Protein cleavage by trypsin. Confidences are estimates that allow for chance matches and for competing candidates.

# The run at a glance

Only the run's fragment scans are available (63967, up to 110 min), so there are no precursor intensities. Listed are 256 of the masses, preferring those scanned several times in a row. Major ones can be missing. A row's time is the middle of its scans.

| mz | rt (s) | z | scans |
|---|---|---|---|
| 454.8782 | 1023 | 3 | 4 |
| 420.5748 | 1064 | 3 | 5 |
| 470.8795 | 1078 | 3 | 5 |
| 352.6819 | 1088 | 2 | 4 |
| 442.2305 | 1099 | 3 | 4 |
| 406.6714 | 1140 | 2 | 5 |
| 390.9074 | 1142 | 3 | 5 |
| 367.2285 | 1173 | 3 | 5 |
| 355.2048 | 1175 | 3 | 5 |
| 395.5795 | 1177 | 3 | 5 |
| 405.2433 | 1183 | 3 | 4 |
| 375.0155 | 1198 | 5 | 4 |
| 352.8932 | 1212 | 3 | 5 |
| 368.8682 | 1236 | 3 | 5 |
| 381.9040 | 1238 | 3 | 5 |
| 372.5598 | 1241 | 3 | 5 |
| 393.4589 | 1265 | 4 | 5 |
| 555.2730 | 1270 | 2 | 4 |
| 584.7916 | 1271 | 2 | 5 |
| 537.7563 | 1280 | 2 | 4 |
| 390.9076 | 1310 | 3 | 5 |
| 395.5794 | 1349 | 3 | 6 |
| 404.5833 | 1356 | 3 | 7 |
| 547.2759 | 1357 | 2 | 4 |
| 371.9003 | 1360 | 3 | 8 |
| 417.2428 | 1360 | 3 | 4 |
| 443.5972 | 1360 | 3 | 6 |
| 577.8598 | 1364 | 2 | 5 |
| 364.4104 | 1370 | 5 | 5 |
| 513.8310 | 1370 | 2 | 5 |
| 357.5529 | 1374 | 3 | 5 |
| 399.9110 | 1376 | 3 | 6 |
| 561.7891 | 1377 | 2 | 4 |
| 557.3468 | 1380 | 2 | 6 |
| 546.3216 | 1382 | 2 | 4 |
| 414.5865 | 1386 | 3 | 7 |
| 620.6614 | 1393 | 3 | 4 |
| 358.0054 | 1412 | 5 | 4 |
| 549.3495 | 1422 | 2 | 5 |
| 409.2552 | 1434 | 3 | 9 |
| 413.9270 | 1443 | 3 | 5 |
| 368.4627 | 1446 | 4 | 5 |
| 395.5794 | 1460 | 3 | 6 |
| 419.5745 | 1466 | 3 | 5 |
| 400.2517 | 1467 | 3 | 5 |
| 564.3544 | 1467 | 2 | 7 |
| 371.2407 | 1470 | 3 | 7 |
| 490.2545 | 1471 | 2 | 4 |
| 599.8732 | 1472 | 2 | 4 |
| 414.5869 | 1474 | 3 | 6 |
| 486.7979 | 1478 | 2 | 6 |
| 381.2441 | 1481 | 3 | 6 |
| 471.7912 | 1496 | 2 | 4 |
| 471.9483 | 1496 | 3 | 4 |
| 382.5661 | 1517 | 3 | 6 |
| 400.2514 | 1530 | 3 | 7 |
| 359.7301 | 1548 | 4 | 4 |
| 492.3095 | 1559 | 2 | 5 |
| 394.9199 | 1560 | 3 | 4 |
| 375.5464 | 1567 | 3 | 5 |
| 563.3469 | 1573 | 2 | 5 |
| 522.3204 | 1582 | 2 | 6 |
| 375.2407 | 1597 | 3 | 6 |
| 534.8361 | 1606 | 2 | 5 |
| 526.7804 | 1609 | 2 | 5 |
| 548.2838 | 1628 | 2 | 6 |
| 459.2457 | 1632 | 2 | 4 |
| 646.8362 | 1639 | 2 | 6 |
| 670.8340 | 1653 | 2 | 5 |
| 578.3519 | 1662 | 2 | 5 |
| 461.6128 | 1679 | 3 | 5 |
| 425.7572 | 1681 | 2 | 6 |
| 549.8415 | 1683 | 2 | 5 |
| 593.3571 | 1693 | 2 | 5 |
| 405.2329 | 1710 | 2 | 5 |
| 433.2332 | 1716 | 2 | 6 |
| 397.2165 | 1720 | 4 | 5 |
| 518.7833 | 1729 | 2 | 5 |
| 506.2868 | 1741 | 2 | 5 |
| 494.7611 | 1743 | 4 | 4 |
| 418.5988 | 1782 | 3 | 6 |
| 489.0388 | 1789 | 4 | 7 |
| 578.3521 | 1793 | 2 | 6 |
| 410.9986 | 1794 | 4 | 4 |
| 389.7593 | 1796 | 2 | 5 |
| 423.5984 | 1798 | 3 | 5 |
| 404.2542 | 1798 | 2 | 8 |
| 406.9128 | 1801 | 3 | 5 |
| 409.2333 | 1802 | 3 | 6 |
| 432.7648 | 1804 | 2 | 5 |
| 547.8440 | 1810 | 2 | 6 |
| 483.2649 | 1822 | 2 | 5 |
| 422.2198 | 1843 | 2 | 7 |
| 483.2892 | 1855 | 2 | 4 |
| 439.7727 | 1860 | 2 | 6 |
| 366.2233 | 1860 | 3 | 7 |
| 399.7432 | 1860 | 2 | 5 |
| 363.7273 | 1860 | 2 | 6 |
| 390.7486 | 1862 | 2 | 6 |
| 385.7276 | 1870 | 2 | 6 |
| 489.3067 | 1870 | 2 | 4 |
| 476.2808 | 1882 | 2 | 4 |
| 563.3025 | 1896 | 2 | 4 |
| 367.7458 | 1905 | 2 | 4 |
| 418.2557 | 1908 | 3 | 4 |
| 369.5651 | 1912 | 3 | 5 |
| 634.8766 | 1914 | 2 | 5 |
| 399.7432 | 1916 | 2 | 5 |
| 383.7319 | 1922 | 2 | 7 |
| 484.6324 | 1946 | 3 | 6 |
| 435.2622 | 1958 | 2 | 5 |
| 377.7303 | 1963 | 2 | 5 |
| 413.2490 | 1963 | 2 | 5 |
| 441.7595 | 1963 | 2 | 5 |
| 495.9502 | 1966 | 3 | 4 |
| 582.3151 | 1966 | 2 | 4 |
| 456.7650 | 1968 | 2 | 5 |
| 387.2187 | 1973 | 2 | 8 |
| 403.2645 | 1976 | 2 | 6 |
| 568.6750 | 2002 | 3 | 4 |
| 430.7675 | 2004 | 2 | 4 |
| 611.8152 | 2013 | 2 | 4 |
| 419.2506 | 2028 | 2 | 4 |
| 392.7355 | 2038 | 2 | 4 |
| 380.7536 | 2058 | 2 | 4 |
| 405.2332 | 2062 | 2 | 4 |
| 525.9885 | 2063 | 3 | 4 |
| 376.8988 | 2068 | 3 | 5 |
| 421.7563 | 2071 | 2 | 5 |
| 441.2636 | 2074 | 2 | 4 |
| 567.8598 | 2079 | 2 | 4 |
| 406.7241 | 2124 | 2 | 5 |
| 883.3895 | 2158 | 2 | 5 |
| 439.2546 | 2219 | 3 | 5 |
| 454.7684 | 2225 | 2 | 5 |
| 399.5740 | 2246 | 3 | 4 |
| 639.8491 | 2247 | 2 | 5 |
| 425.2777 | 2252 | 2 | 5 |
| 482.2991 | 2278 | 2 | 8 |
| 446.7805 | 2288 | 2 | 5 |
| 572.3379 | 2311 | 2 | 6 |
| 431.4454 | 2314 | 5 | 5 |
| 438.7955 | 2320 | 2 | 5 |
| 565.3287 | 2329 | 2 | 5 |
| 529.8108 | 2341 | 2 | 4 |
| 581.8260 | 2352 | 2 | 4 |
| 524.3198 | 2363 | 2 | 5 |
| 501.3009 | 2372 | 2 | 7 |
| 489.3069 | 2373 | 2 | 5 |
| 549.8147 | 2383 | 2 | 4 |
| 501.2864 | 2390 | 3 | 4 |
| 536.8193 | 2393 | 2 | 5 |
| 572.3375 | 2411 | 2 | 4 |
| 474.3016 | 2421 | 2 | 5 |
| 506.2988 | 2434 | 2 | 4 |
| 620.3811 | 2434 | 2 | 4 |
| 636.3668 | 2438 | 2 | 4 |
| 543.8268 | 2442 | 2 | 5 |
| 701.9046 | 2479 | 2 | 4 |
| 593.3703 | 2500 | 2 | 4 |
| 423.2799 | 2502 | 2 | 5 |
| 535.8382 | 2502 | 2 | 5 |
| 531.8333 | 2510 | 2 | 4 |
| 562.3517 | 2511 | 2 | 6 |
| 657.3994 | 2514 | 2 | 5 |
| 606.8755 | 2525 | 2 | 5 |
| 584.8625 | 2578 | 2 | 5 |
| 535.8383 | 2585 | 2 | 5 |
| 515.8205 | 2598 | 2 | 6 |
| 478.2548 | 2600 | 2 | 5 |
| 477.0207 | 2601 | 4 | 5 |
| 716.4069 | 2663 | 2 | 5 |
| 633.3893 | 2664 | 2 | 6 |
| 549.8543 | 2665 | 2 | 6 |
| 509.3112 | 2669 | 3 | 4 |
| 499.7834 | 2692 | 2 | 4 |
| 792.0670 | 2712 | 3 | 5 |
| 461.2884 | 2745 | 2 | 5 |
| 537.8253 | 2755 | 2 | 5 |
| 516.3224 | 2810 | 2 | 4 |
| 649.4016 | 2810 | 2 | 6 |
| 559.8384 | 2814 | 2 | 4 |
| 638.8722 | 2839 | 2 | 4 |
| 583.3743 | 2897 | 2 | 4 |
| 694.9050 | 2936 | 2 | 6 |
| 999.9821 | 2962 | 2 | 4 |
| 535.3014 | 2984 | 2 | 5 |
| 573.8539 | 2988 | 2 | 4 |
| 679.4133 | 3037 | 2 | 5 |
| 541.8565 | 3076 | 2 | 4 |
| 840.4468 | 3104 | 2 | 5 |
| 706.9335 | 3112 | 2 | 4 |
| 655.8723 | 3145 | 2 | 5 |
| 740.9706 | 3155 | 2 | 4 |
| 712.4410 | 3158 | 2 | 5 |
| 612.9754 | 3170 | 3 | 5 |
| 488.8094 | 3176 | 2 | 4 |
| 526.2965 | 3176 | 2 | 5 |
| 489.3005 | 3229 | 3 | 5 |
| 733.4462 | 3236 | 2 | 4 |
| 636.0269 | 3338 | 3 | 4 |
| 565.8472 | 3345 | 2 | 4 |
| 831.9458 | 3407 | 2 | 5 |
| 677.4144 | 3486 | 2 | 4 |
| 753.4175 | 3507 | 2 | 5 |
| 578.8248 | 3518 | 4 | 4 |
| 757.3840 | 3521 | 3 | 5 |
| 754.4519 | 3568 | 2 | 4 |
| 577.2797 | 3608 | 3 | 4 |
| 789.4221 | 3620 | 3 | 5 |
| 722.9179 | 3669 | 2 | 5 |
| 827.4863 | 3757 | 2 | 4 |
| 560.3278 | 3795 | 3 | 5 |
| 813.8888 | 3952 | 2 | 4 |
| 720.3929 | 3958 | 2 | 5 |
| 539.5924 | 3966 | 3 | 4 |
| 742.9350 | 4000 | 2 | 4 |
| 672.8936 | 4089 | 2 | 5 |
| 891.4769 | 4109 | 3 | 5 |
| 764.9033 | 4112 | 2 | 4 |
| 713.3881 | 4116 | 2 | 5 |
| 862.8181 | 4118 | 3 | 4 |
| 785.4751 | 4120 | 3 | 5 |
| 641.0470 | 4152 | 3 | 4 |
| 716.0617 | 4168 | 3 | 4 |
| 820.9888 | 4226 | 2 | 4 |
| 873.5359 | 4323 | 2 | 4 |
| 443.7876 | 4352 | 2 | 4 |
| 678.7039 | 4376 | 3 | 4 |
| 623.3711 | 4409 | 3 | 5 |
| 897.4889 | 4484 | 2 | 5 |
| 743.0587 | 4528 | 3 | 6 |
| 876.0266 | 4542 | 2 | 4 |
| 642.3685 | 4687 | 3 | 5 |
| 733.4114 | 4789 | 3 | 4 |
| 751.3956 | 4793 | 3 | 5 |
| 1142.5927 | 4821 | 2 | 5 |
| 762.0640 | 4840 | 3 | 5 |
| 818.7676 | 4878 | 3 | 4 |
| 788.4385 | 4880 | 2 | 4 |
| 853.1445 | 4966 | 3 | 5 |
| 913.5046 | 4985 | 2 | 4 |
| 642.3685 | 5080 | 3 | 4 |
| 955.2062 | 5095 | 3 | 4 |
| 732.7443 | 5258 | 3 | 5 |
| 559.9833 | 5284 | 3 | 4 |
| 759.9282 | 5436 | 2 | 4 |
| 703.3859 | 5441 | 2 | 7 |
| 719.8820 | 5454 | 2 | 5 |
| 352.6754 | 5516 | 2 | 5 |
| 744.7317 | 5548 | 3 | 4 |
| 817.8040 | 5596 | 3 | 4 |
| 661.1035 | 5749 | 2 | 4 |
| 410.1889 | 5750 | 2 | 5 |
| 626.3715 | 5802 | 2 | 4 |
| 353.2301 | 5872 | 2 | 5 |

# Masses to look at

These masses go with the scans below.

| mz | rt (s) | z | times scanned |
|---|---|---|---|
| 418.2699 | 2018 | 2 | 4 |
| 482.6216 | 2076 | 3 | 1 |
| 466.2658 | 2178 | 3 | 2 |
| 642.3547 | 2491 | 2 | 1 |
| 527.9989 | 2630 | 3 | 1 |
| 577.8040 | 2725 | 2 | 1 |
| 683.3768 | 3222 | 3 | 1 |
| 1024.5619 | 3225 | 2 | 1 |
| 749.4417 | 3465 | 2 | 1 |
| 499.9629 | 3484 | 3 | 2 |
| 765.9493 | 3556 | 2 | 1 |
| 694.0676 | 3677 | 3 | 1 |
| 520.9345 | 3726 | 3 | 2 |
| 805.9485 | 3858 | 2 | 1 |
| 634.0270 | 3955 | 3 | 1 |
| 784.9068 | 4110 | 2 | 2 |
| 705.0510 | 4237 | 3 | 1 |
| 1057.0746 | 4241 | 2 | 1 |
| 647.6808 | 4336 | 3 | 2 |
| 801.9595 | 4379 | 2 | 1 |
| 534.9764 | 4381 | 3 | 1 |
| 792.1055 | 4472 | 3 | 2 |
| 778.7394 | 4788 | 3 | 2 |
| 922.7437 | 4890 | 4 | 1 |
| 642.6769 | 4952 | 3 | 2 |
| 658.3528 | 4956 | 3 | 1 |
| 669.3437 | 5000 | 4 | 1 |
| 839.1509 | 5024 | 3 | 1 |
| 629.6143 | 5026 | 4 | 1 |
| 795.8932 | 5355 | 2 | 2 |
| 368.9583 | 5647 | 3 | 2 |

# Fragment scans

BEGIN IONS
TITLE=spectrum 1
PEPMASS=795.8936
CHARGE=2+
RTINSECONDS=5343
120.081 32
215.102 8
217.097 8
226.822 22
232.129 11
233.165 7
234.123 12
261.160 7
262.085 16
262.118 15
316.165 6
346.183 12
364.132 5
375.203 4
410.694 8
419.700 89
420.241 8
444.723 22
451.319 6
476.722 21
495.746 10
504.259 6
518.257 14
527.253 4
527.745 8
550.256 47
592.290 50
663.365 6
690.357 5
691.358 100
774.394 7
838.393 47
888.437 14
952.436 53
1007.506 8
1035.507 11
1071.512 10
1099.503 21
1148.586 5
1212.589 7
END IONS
Possible identities: {"[+304.2071]-DGDVM[+15.9949]NFLFNV": "99%"}
Peaks accounted for:
691.358: b4
952.436: b6
592.290: b3
838.393: b5
120.081: imm. F
1099.503: b7
262.085: internal M[+15.9949]N
262.118: internal NF
888.437: b6-64
234.123: internal NF-28
232.129: y2
1035.507: b7-64
1071.512: a7
420.241: b1
215.102: y2-17
1212.589: b8
774.394: b5-64
233.165: internal FL-28
261.160: internal FL
663.365: a4
1148.586: b8-64
375.203: internal NFL

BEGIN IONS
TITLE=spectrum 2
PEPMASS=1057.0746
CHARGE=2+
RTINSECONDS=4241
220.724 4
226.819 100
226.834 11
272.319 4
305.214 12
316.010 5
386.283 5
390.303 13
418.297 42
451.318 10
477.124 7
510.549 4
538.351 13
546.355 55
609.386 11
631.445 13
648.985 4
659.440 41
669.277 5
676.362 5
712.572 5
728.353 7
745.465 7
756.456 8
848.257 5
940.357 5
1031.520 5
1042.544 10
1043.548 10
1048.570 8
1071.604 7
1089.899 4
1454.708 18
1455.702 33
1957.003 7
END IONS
Possible identities: {"[+304.2071]-IQIPEADGNDFASK[+304.2071]": "99%"}
Peaks accounted for:
546.355: b2
418.297: b1
659.440: b3
1454.708: y11
631.445: a3
538.351: y2
390.303: a1
305.214: cleaved tag
609.386: y3
1043.548: y7+i
1042.544: y7
451.318: y1
756.456: y4
1071.604: b7

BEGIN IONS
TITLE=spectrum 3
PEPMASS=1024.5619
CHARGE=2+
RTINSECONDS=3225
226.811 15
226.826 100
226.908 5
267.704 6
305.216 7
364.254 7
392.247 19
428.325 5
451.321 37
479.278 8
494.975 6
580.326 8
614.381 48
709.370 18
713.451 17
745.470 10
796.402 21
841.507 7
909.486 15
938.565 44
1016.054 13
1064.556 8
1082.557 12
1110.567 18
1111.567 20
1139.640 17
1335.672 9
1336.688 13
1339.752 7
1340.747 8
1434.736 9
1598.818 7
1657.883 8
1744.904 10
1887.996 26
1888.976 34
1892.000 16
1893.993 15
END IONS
Possible identities: {"[+304.2071]-SSTESLNSPGAVYK[+304.2071]": "99%"}
Peaks accounted for:
614.381: y2
938.565: y6
451.321: y1
796.402: b5
1111.567: b8+i
392.247: b1
709.370: b4
1110.567: b8
713.451: y3
1139.640: y8
909.486: b6
1016.054: precursor-17^2
1434.736: b12
1335.672: b11
479.278: b2
1340.747: y10+i
580.326: b3
841.507: y5
1339.752: y10
305.216: cleaved tag
364.254: a1

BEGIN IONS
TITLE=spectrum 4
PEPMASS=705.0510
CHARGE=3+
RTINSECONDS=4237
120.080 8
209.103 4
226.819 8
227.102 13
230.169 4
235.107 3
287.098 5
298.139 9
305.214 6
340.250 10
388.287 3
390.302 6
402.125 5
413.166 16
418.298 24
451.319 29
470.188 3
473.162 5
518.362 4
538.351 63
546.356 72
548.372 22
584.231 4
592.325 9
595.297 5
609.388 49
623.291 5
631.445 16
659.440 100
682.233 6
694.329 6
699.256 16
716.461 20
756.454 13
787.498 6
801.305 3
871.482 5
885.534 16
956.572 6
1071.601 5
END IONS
Same neutral mass as scan 2, in a different charge state and at about the same time. Recurring here: scan 2's b1, b2, b3, b7, y1, y2, y3 and y4.
Possible identities: {"[+304.2071]-IQIPEADGNDFASK[+304.2071]": "99%"}
Peaks accounted for:
659.440: b3
546.356: b2
538.351: y2
609.388: y3
451.319: y1
418.298: b1
885.534: b5
631.445: a3
413.166: internal PEAD
756.454: y4
227.102: internal PE
298.139: internal PEA
120.080: imm. F
956.572: b6
305.214: cleaved tag
390.302: a1
871.482: y5
402.125: internal DGND
1071.601: b7
287.098: internal DGN
518.362: a2
584.231: internal PEADGN
470.188: internal PEADG

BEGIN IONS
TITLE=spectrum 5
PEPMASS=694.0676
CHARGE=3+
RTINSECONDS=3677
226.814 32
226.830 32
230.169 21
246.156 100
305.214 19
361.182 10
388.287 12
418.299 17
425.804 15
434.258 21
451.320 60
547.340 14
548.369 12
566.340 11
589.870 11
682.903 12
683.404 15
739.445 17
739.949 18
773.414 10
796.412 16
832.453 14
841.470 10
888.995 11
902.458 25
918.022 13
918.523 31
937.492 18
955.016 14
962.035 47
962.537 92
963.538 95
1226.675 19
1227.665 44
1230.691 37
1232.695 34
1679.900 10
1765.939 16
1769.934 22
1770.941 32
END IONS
Possible identities: {"[+304.2071]-IK[+304.2071]VNDEGIIEDAR": "99%"}
Peaks accounted for:
246.156: y2
902.458: y8
305.214: cleaved tag
739.949: b8^2+i
739.445: b8^2
418.299: b1
683.404: b7^2+i
425.804: b2^2
918.022: b11^2
682.903: b7^2
589.870: b5^2
361.182: y3
773.414: y7

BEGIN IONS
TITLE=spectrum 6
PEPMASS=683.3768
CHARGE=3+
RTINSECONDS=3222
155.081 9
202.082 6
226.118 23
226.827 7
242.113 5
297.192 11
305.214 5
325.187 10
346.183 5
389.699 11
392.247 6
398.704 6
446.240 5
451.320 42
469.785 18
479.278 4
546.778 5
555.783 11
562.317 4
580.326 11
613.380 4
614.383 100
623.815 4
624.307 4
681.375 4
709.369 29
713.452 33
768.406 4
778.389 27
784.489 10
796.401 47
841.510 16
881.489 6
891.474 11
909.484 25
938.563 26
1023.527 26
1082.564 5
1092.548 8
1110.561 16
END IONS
Same neutral mass as scan 3, in a different charge state and at about the same time. Recurring here: scan 3's b5, b6, b8, y1, y2, y3, y5 and y6.
Possible identities: {"[+304.2071]-SSTESLNSPGAVYK[+304.2071]": "99%"}
Peaks accounted for:
614.383: y2
796.401: b5
451.320: y1
713.452: y3
709.369: b4
778.389: b5-18
938.563: y6
1023.527: b7
909.484: b6
226.118: internal PGA
469.785: y6^2
841.510: y5
1110.561: b8
891.474: b6-18
580.326: b3
325.187: internal PGAV
784.489: y4
155.081: internal PG
1092.548: b8-18
202.082: internal NS
881.489: a6
392.247: b1
242.113: internal SPG
1082.564: a8
305.214: cleaved tag
479.278: b2
681.375: a4
562.317: b3-18
768.406: a5

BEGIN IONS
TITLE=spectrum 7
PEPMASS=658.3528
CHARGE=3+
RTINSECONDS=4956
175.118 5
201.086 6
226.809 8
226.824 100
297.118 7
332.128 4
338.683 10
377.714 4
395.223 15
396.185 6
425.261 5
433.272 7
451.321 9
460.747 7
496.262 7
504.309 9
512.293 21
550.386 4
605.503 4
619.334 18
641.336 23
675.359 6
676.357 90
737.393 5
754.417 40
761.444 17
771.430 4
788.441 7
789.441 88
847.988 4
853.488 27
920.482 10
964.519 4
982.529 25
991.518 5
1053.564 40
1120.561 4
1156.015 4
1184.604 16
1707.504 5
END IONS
Possible identities: {"[+304.2071]-GAAN[+0.9840]GLMAEVLESHIR": "99%"}
Peaks accounted for:
676.357: b5
789.441: b6
754.417: y6
1053.564: y9
853.488: y7
982.529: y8
641.336: y5
512.293: y4
619.334: b4
761.444: a6
1184.604: y10
920.482: b7
504.309: b3
433.272: b2
201.086: internal AE
737.393: y6-17
991.518: b8
425.261: y3
175.118: y1
377.714: y6^2
1120.561: b9
771.430: b6-18
964.519: y8-18
332.128: internal MAE

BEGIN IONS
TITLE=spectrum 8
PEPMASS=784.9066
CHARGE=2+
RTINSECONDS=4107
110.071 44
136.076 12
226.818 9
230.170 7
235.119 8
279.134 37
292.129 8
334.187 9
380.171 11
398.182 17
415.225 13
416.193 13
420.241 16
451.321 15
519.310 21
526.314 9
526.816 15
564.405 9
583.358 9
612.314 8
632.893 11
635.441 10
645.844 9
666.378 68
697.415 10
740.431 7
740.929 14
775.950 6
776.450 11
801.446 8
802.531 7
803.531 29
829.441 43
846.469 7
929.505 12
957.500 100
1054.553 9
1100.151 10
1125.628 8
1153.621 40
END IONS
Possible identities: {"[+304.2071]-DVFYQPVHPY": "99%"}
Peaks accounted for:
957.500: b5
666.378: b3
110.071: imm. H
829.441: b4
1153.621: b7
279.134: y2
519.310: b2
398.182: y3-18
420.241: b1
416.193: y3
136.076: imm. Y
929.505: a5
334.187: internal PVH
1054.553: b6
645.844: b8^2
801.446: a4
612.314: y5
235.119: internal HP
292.129: internal YQ
1125.628: a7

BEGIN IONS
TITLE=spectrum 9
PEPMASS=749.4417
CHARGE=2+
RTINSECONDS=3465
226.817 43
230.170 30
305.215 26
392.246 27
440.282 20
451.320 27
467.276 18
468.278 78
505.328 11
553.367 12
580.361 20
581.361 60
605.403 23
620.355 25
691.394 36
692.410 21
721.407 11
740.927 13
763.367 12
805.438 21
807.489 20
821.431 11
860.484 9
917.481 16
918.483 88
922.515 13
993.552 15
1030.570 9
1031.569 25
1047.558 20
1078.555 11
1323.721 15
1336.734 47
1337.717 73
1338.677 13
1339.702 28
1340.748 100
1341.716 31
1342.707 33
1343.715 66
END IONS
Possible identities: {"[+304.2071]-SLADNLEK[+304.2071]": "99%"}
Peaks accounted for:
691.394: b4
451.320: y1
392.246: b1
305.215: cleaved tag
805.438: b5
807.489: y4
580.361: y2
1047.558: b7
993.552: y6
922.515: y5
740.927: precursor-17^2
505.328: b2

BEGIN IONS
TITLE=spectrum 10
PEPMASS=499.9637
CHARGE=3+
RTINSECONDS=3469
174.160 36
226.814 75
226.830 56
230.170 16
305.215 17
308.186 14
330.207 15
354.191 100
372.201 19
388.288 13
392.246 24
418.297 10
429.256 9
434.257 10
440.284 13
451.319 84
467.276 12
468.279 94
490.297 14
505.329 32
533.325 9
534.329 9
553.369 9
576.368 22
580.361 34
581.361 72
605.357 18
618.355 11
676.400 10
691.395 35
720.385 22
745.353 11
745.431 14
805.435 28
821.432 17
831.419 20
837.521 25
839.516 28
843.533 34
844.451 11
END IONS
Same neutral mass as scan 9, in a different charge state and at about the same time. Recurring here: scan 9's b1, b2, b4, b5, y1 and y2.
Possible identities: {"[+304.2071]-SLADNLEK[+304.2071]": "99%"}
Peaks accounted for:
451.319: y1
691.395: b4
580.361: y2
505.329: b2
805.435: b5
392.246: b1
576.368: b3
305.215: cleaved tag

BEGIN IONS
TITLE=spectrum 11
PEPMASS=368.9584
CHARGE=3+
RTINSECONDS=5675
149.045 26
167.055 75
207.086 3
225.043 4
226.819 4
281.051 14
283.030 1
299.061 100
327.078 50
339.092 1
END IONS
Possible identities: not identified

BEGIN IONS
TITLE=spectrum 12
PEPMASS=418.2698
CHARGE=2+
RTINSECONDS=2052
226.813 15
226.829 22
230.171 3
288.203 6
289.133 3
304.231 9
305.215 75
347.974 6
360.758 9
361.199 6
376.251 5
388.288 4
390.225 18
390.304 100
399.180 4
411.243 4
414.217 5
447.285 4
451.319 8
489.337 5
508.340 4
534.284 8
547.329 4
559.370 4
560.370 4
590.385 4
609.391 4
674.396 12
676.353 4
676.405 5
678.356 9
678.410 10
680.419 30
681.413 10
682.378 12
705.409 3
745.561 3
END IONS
Possible identities: unknown

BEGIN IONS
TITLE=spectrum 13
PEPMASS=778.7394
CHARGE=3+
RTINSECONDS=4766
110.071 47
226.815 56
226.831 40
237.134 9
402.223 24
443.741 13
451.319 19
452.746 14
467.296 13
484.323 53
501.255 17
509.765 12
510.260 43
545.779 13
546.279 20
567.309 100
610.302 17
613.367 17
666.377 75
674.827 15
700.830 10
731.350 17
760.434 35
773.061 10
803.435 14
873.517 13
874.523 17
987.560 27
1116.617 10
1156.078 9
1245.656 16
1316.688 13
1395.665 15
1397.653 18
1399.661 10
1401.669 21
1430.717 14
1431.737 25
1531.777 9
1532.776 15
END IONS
Possible identities: {"[+304.2071]-FDVHTNAEQ[+0.9840]NLFEPIVR": "65%", "[+304.2071]-FDVHTN[+0.9840]AEQNLFEPIVR": "25%"}
Positional isomers that this scan does not fully resolve.
Peaks accounted for under the best match:
567.309: b2
666.377: b3
484.323: y4
110.071: imm. H
760.434: y6
987.560: y8
402.223: b4^2
501.255: b6-17^2
731.350: b10^2
613.367: y5
1245.656: y10
1532.776: y13+i
803.435: b4
1430.717: y12
452.746: b5^2
1316.688: y11
467.296: y4-17
873.517: y7
443.741: b5-18^2
509.765: b6^2
1116.617: y9
773.061: precursor-17^3
1531.777: y13
237.134: internal VH

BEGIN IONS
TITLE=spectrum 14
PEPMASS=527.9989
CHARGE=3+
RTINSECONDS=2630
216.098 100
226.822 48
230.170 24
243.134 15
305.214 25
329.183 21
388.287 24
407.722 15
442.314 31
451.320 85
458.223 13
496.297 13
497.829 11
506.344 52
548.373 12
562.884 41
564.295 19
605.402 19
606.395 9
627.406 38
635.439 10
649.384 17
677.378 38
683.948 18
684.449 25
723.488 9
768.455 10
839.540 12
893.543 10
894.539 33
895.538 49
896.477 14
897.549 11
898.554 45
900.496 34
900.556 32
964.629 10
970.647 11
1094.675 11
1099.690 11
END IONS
Possible identities: {"SQIEIQK[+304.2071]K[+304.2071]": "99%"}
Peaks accounted for:
216.098: b2
451.320: y1
506.344: y3^2
562.884: y4^2
627.406: y5^2
442.314: y2^2
684.449: y6^2+i
305.214: cleaved tag
329.183: b3
683.948: y6^2
458.223: b4
497.829: y3-17^2

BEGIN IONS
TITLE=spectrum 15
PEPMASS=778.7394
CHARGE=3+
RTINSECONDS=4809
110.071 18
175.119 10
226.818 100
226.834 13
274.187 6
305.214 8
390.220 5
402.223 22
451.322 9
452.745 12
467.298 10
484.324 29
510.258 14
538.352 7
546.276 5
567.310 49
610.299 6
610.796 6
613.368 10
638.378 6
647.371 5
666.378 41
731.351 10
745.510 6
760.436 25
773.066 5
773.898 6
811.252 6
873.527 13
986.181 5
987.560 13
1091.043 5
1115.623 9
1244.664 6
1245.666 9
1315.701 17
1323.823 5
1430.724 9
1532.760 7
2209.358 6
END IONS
Possible identities: {"[+304.2071]-FDVHTN[+0.9840]AEQNLFEPIVR": "99%"}
Peaks accounted for:
567.310: b2
666.378: b3
484.324: y4
760.436: y6
402.223: b4^2
110.071: imm. H
1315.701: y11
510.258: b6^2
873.527: y7
987.560: y8
452.745: b5^2
731.351: b10^2
467.298: y4-17
175.119: y1
613.368: y5
1115.623: y9
1430.724: y12
1245.666: y10+i
305.214: cleaved tag
1244.664: y10
610.796: b8^2+i
610.299: b8^2
274.187: y2
638.378: a3
773.066: precursor-17^3

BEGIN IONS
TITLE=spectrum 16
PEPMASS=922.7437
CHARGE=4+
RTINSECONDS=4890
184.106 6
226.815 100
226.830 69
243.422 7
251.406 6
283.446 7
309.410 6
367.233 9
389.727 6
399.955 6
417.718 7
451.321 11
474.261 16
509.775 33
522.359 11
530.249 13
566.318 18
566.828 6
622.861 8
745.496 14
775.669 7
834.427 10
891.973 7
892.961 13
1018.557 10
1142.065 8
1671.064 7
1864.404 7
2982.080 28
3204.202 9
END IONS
Possible identities: not identified

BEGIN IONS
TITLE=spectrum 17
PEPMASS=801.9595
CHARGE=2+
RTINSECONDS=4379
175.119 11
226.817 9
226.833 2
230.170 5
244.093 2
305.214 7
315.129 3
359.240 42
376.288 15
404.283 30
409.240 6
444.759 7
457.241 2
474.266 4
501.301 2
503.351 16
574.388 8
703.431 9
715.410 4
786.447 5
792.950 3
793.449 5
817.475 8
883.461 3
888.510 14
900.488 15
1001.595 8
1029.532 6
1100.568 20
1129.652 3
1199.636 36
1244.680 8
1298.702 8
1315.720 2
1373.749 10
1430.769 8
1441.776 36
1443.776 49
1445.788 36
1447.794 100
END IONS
Possible identities: {"[+304.2071]-VVAENALQDALR": "99%"}
Peaks accounted for:
359.240: y3
1199.636: y11
404.283: b1
1100.568: y10
503.351: b2
900.488: y8
376.288: a1
888.510: b6
175.119: y1
703.431: b4
574.388: b3
1298.702: b10-17
817.475: b5
1244.680: b9
1001.595: b7
305.214: cleaved tag
1029.532: y9
793.449: precursor-17^2
786.447: y7
474.266: y4
715.410: y6
1129.652: b8
883.461: y8-17
315.129: internal AEN
792.950: precursor-18^2
1315.720: b10
244.093: internal EN
457.241: y4-17

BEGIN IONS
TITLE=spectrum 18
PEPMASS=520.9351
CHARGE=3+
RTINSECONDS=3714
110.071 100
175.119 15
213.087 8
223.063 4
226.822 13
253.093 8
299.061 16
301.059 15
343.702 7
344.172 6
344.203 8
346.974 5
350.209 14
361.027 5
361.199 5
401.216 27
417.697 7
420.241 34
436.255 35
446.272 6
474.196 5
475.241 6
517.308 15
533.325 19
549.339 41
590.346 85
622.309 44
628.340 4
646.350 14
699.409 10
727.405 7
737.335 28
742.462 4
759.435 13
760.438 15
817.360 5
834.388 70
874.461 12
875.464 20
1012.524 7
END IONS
Possible identities: {"[+304.2071]-DLGHPDFNWR": "99%"}
Peaks accounted for:
110.071: imm. H
590.346: b3
834.388: y6
622.309: y4
420.241: b1
737.335: y5
533.325: b2
175.119: y1
699.409: a4
213.087: internal PD
417.697: y6^2
727.405: b4
344.172: y2-17
475.241: y3
474.196: internal PDFN
361.199: y2
817.360: y6-17
Apparently also in the isolation window: [+304.2071]-MIHDLEATGIR [z=3] - y4 446.272, y5 517.308, b2 549.339, y6 646.350, y7 759.435, y8 874.461

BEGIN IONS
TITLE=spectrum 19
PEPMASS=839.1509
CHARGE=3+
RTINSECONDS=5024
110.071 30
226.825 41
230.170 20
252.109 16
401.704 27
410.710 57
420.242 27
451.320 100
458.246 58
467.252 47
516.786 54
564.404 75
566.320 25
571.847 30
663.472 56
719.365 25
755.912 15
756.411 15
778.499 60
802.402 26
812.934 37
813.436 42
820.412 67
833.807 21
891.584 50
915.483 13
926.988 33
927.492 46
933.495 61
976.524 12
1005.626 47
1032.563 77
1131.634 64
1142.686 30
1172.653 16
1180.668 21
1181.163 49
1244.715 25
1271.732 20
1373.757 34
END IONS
Possible identities: {"[+304.2071]-DQGNTIVVIEHNLDVIK[+304.2071]": "99%"}
Peaks accounted for:
451.320: y1
1032.563: b7
564.404: y2
820.412: b5
1131.634: b8
933.495: b6
778.499: y4
663.472: y3
891.584: y5
1005.626: y6
927.492: b14^2+i
813.436: b12^2+i
812.934: b12^2
1373.757: b10
926.988: b14^2
110.071: imm. H
571.847: y7^2
1142.686: y7
420.242: b1
802.402: b5-18
1244.715: b9
719.365: b4
1271.732: y8
252.109: internal HN
756.411: b11^2+i
755.912: b11^2
915.483: b6-18
976.524: b15^2

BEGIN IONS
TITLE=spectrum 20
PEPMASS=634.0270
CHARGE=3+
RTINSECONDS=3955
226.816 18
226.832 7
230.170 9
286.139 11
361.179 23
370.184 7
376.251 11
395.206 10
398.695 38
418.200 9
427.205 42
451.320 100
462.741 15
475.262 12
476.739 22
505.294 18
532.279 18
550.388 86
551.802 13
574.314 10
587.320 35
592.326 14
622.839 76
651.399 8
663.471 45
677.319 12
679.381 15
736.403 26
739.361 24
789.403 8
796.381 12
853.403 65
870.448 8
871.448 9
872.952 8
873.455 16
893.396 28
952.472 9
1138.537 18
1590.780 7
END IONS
Possible identities: {"[+304.2071]-AESM[+15.9949]GGVADVLVK[+304.2071]": "99%"}
Peaks accounted for:
451.320: y1
550.388: y2
853.403: b6
663.471: y3
739.361: b4
1138.537: b9
505.294: b2
592.326: b3
796.381: b5
376.251: b1
286.139: internal VAD
574.314: b3-18
952.472: b7
789.403: b6-64

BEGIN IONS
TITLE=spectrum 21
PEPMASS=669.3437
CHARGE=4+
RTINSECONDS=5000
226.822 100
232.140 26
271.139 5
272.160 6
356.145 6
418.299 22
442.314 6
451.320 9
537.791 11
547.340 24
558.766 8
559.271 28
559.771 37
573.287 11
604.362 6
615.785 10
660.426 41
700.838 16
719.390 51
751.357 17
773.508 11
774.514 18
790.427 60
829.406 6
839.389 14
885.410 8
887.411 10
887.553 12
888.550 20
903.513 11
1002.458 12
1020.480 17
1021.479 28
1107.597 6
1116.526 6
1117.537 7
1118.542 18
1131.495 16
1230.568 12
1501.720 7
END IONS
Possible identities: {"[+304.2071]-LADDALNGVTGLVEYHEHFNR": "99%"}
Peaks accounted for:
790.427: b5
719.390: b4
418.299: b1
751.357: y12^2
700.838: y11^2
1131.495: y8
839.389: y6
1230.568: y9
1002.458: y7
903.513: b6
573.287: y4
615.785: y9^2
1501.720: y12
272.160: internal TGL
604.362: b3
829.406: y14^2
271.139: internal NGV
Apparently also in the isolation window: [+304.2071]-LELINPPEEAFVDGR [z=3] - y2 232.140, b2 547.340, b3 660.426, b4 773.508, b5 887.553, y10 1116.526

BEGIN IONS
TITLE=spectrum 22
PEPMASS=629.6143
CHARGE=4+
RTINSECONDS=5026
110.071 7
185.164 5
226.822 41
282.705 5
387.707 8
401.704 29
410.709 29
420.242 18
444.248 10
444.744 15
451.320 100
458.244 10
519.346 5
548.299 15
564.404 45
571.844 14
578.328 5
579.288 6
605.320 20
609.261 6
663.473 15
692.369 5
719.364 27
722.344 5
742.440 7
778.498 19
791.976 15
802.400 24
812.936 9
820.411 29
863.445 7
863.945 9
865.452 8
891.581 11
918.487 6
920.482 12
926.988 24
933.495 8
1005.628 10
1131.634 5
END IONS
The same neutral mass as scan 19, at another charge and at about the same time. The peaks in common include that scan's b14^2, y1, y2, y3, y4, y5, y6 and y7^2.
Possible identities: {"[+304.2071]-DQGNTIVVIEHNLDVIK[+304.2071]": "99%"}
Peaks accounted for:
451.320: y1
564.404: y2
820.411: b5
719.364: b4
926.988: b14^2
802.400: b5-18
605.320: b3
778.498: y4
420.242: b1
548.299: b2
791.976: y11^2
663.473: y3
571.844: y7^2
891.581: y5
1005.628: y6
812.936: b12^2
933.495: b6
742.440: y10^2
110.071: imm. H
1131.634: b8
282.705: y2^2

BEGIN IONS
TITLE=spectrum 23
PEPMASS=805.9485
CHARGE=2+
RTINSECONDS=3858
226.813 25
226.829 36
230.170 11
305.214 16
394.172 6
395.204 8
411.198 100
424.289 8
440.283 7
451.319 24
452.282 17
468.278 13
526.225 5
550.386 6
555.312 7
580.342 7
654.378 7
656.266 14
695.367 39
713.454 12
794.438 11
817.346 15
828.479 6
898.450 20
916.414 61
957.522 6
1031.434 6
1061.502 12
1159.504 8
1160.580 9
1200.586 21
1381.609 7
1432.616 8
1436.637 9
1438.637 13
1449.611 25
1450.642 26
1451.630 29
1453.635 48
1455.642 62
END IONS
Possible identities: {"[+304.2071]-YSVEDYVK[+304.2071]": "99%"}
Peaks accounted for:
451.319: y1
898.450: b5
305.214: cleaved tag
468.278: b1
1061.502: b6
713.454: y3
1160.580: b7
440.283: a1
555.312: b2
654.378: b3
550.386: y2
828.479: y4
957.522: y5

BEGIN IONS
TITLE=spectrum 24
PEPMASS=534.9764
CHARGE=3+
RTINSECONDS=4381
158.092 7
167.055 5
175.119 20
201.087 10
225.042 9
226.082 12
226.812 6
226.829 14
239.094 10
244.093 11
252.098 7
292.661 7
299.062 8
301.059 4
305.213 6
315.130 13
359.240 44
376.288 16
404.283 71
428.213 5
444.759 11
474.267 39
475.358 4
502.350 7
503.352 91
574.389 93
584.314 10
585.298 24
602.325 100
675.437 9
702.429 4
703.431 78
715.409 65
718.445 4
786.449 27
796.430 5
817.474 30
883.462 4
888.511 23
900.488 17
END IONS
The same neutral mass as scan 17, at another charge and at about the same time. Shared peaks include scan 17's b5, b6, y1, y3, y4, y6, y7 and y8.
Possible identities: {"[+304.2071]-VVAENALQDALR": "99%"}
Peaks accounted for:
602.325: y5
574.389: b3
503.352: b2
703.431: b4
404.283: b1
715.409: y6
359.240: y3
474.267: y4
817.474: b5
786.449: y7
585.298: y5-17
888.511: b6
175.119: y1
900.488: y8
376.288: a1
315.130: internal AEN
226.082: internal EN-18
244.093: internal EN
201.087: internal AE
584.314: y5-18
675.437: a4
292.661: y5-18^2
158.092: y1-17
305.213: cleaved tag
428.213: internal ENAL
883.462: y8-17
475.358: a2

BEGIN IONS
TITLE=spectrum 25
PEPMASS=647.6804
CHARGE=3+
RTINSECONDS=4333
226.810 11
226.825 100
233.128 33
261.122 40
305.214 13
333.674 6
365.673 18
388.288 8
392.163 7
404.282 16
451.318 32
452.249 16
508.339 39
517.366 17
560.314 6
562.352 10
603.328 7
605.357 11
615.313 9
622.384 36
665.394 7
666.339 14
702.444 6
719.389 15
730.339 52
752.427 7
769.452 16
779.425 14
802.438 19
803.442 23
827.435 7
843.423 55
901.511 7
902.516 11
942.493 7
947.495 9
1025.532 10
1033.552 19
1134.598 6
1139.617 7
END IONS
Possible identities: {"[+304.2071]-M[+15.9949]YDIVTEFNGK[+304.2071]": "99%"}
Peaks accounted for:
843.423: b4
730.339: b3
508.339: y2
622.384: y3
451.318: y1
769.452: y4
452.249: b1
666.339: b3-64
779.425: b4-64
305.214: cleaved tag
605.357: y3-17
1025.532: b6-18
615.313: b2
942.493: b5
752.427: y4-17

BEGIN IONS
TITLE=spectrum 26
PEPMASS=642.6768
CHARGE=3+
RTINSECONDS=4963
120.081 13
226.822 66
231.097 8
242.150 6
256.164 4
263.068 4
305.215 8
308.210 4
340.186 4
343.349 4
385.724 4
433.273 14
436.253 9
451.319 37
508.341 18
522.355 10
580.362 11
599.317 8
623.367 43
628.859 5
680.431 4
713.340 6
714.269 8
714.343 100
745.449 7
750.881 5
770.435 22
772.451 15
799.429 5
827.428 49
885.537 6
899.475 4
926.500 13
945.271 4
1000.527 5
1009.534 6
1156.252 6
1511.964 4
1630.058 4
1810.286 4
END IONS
Possible identities: {"[+304.2071]-MYDIVTEFN[+0.9840]GK[+304.2071]": "99%"}
Peaks accounted for:
714.343: b3
827.428: b4
623.367: y3
451.319: y1
770.435: y4
508.341: y2
120.081: imm. F
926.500: b5
436.253: b1
599.317: b2
305.215: cleaved tag
231.097: internal TE
1009.534: b6-18
1000.527: y6
799.429: a4
385.724: y4^2
899.475: y5

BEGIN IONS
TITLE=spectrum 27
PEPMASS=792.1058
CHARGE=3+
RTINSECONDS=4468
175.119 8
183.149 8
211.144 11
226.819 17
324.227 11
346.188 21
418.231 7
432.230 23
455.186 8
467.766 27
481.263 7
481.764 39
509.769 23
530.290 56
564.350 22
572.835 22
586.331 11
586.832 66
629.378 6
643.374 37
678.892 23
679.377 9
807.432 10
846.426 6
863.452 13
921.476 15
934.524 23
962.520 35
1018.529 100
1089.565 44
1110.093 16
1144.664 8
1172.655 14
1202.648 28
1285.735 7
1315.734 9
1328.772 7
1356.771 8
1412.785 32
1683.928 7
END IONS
Possible identities: {"[+304.2071]-RDDTAVPLLAPNQDIYLR": "99%"}
Peaks accounted for:
1018.529: y8
586.832: b8^2
530.290: b7^2
1089.565: y9
481.764: b6^2
643.374: b9^2
962.520: b6
1412.785: y12
1202.648: y10
678.892: b10^2
432.230: b5^2
934.524: a6
509.769: y8^2
564.350: y4
346.188: b3^2
921.476: y7
1172.655: b8
863.452: b5
324.227: internal PLL
211.144: internal PL
807.432: y6
679.377: y5
1315.734: y11
183.149: internal PL-28
1356.771: b10
1144.664: a8
455.186: internal PNQD
175.119: y1
1285.735: b9
1683.928: y15
846.426: b5-17

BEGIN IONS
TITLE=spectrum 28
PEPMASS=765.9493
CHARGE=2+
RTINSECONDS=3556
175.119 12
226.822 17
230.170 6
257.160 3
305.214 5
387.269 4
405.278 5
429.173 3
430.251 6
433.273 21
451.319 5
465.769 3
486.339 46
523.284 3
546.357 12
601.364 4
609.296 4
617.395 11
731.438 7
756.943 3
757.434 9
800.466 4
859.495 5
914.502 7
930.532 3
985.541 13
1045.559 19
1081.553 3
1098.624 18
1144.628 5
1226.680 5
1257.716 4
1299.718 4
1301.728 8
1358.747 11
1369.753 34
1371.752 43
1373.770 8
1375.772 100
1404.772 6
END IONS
Possible identities: {"[+304.2071]-QLANQADVLVR": "99%"}
Peaks accounted for:
486.339: y4
433.273: b1
1045.559: b7
1098.624: y10
985.541: y9
546.357: b2
175.119: y1
617.395: b3
757.434: precursor-17^2
731.438: b4
914.502: y8
1144.628: b8
859.495: b5
405.278: a1
305.214: cleaved tag
601.364: y5
387.269: y3
1257.716: b9
800.466: y7
429.173: internal NQAD
756.943: precursor-18^2
257.160: y2-17
930.532: b6

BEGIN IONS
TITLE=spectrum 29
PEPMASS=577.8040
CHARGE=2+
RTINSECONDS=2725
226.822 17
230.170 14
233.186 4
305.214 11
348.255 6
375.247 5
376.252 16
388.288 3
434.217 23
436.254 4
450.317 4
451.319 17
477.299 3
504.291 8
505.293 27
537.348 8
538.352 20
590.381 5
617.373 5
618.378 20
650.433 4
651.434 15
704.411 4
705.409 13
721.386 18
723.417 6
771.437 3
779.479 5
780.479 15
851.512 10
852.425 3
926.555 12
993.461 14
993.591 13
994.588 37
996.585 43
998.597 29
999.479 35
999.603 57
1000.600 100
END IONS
Possible identities: {"[+304.2071]-MVADMQR": "90%"}
Peaks accounted for:
434.217: y3
721.386: b4
305.214: cleaved tag
436.254: b1
852.425: b5

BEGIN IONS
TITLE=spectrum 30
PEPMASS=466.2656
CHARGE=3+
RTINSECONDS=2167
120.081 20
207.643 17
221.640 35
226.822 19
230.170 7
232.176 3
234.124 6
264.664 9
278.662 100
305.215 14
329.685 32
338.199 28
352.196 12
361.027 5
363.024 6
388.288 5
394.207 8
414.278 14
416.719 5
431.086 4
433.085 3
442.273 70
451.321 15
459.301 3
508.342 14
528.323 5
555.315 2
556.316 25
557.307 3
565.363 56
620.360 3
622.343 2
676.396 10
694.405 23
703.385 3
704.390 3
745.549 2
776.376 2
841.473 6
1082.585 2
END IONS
Possible identities: {"[+304.2071]-HNFEGGK[+304.2071]": "99%"}
Peaks accounted for:
278.662: b2^2
442.273: b1
565.363: y3
221.640: b1^2
556.316: b2
694.405: y4
120.081: imm. F
451.321: y1
305.215: cleaved tag
414.278: a1
508.342: y2
352.196: b3^2
676.396: y4-18
841.473: y5
528.323: a2
416.719: b4^2
703.385: b3

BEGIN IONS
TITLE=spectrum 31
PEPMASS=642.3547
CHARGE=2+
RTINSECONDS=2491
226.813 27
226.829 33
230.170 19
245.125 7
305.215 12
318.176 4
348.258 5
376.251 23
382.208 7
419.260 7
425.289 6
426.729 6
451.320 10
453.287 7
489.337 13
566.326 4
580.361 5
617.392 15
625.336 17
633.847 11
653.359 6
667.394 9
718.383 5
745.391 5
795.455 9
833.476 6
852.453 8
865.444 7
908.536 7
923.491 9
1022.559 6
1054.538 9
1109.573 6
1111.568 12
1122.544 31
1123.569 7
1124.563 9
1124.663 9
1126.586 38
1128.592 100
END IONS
Possible identities: {"[+304.2071]-NFSQAAVSR": "90%"}
Peaks accounted for:
305.215: cleaved tag
633.847: precursor-17^2
923.491: b6
852.453: b5
419.260: b1
865.444: y8
245.125: y2-17
1022.559: b7
653.359: b3
718.383: y7
566.326: b2

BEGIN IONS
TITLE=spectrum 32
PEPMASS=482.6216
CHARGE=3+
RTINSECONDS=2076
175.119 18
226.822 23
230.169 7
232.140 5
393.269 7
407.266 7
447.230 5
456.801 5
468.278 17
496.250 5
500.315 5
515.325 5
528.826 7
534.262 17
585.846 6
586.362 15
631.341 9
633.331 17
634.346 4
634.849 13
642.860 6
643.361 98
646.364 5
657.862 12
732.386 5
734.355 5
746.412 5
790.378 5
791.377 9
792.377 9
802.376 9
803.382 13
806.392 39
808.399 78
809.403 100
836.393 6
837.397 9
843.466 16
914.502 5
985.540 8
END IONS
Possible identities: {"[+304.2071]-RAAPLVSGNTR": "99%"}
Peaks accounted for:
175.119: y1
534.262: y5
633.331: y6
843.466: y8
586.362: b3-17
985.540: y10
407.266: b5^2
528.826: b8^2
585.846: b9^2
447.230: y4
515.325: b2-17
914.502: y9
746.412: y7
456.801: b6^2
500.315: b7^2

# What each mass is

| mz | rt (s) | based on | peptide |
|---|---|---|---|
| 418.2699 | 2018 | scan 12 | unknown |
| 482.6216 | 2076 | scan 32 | [+304.2071]-RAAPLVSGNTR |
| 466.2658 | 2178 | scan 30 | [+304.2071]-HNFEGGK[+304.2071] |
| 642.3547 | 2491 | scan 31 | [+304.2071]-NFSQAAVSR |
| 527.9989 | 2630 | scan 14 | SQIEIQK[+304.2071]K[+304.2071] |
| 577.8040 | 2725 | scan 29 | [+304.2071]-MVADMQR |
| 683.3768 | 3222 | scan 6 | [+304.2071]-SSTESLNSPGAVYK[+304.2071] |
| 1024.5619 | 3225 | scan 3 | [+304.2071]-SSTESLNSPGAVYK[+304.2071] |
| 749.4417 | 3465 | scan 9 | [+304.2071]-SLADNLEK[+304.2071] |
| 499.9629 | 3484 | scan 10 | [+304.2071]-SLADNLEK[+304.2071] |
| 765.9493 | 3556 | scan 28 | [+304.2071]-QLANQADVLVR |
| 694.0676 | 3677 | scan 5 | [+304.2071]-IK[+304.2071]VNDEGIIEDAR |
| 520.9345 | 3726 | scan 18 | [+304.2071]-DLGHPDFNWR |
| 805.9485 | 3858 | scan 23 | [+304.2071]-YSVEDYVK[+304.2071] |
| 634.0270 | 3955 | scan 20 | [+304.2071]-AESM[+15.9949]GGVADVLVK[+304.2071] |
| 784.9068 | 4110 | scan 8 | [+304.2071]-DVFYQPVHPY |
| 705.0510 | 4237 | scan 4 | [+304.2071]-IQIPEADGNDFASK[+304.2071] |
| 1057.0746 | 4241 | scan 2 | [+304.2071]-IQIPEADGNDFASK[+304.2071] |
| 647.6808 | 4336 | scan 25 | [+304.2071]-M[+15.9949]YDIVTEFNGK[+304.2071] |
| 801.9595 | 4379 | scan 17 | [+304.2071]-VVAENALQDALR |
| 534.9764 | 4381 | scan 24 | [+304.2071]-VVAENALQDALR |
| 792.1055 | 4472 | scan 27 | [+304.2071]-RDDTAVPLLAPNQDIYLR |
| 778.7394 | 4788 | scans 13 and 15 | [+304.2071]-FDVHTN[+0.9840]AEQNLFEPIVR |
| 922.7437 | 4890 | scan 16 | unknown |
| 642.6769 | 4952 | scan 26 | [+304.2071]-MYDIVTEFN[+0.9840]GK[+304.2071] |
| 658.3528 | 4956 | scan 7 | [+304.2071]-GAAN[+0.9840]GLMAEVLESHIR |
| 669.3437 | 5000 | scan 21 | [+304.2071]-LADDALNGVTGLVEYHEHFNR |
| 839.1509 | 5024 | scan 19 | [+304.2071]-DQGNTIVVIEHNLDVIK[+304.2071] |
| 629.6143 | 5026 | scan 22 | [+304.2071]-DQGNTIVVIEHNLDVIK[+304.2071] |
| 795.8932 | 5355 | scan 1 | [+304.2071]-DGDVM[+15.9949]NFLFNV |
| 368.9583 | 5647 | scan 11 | unknown |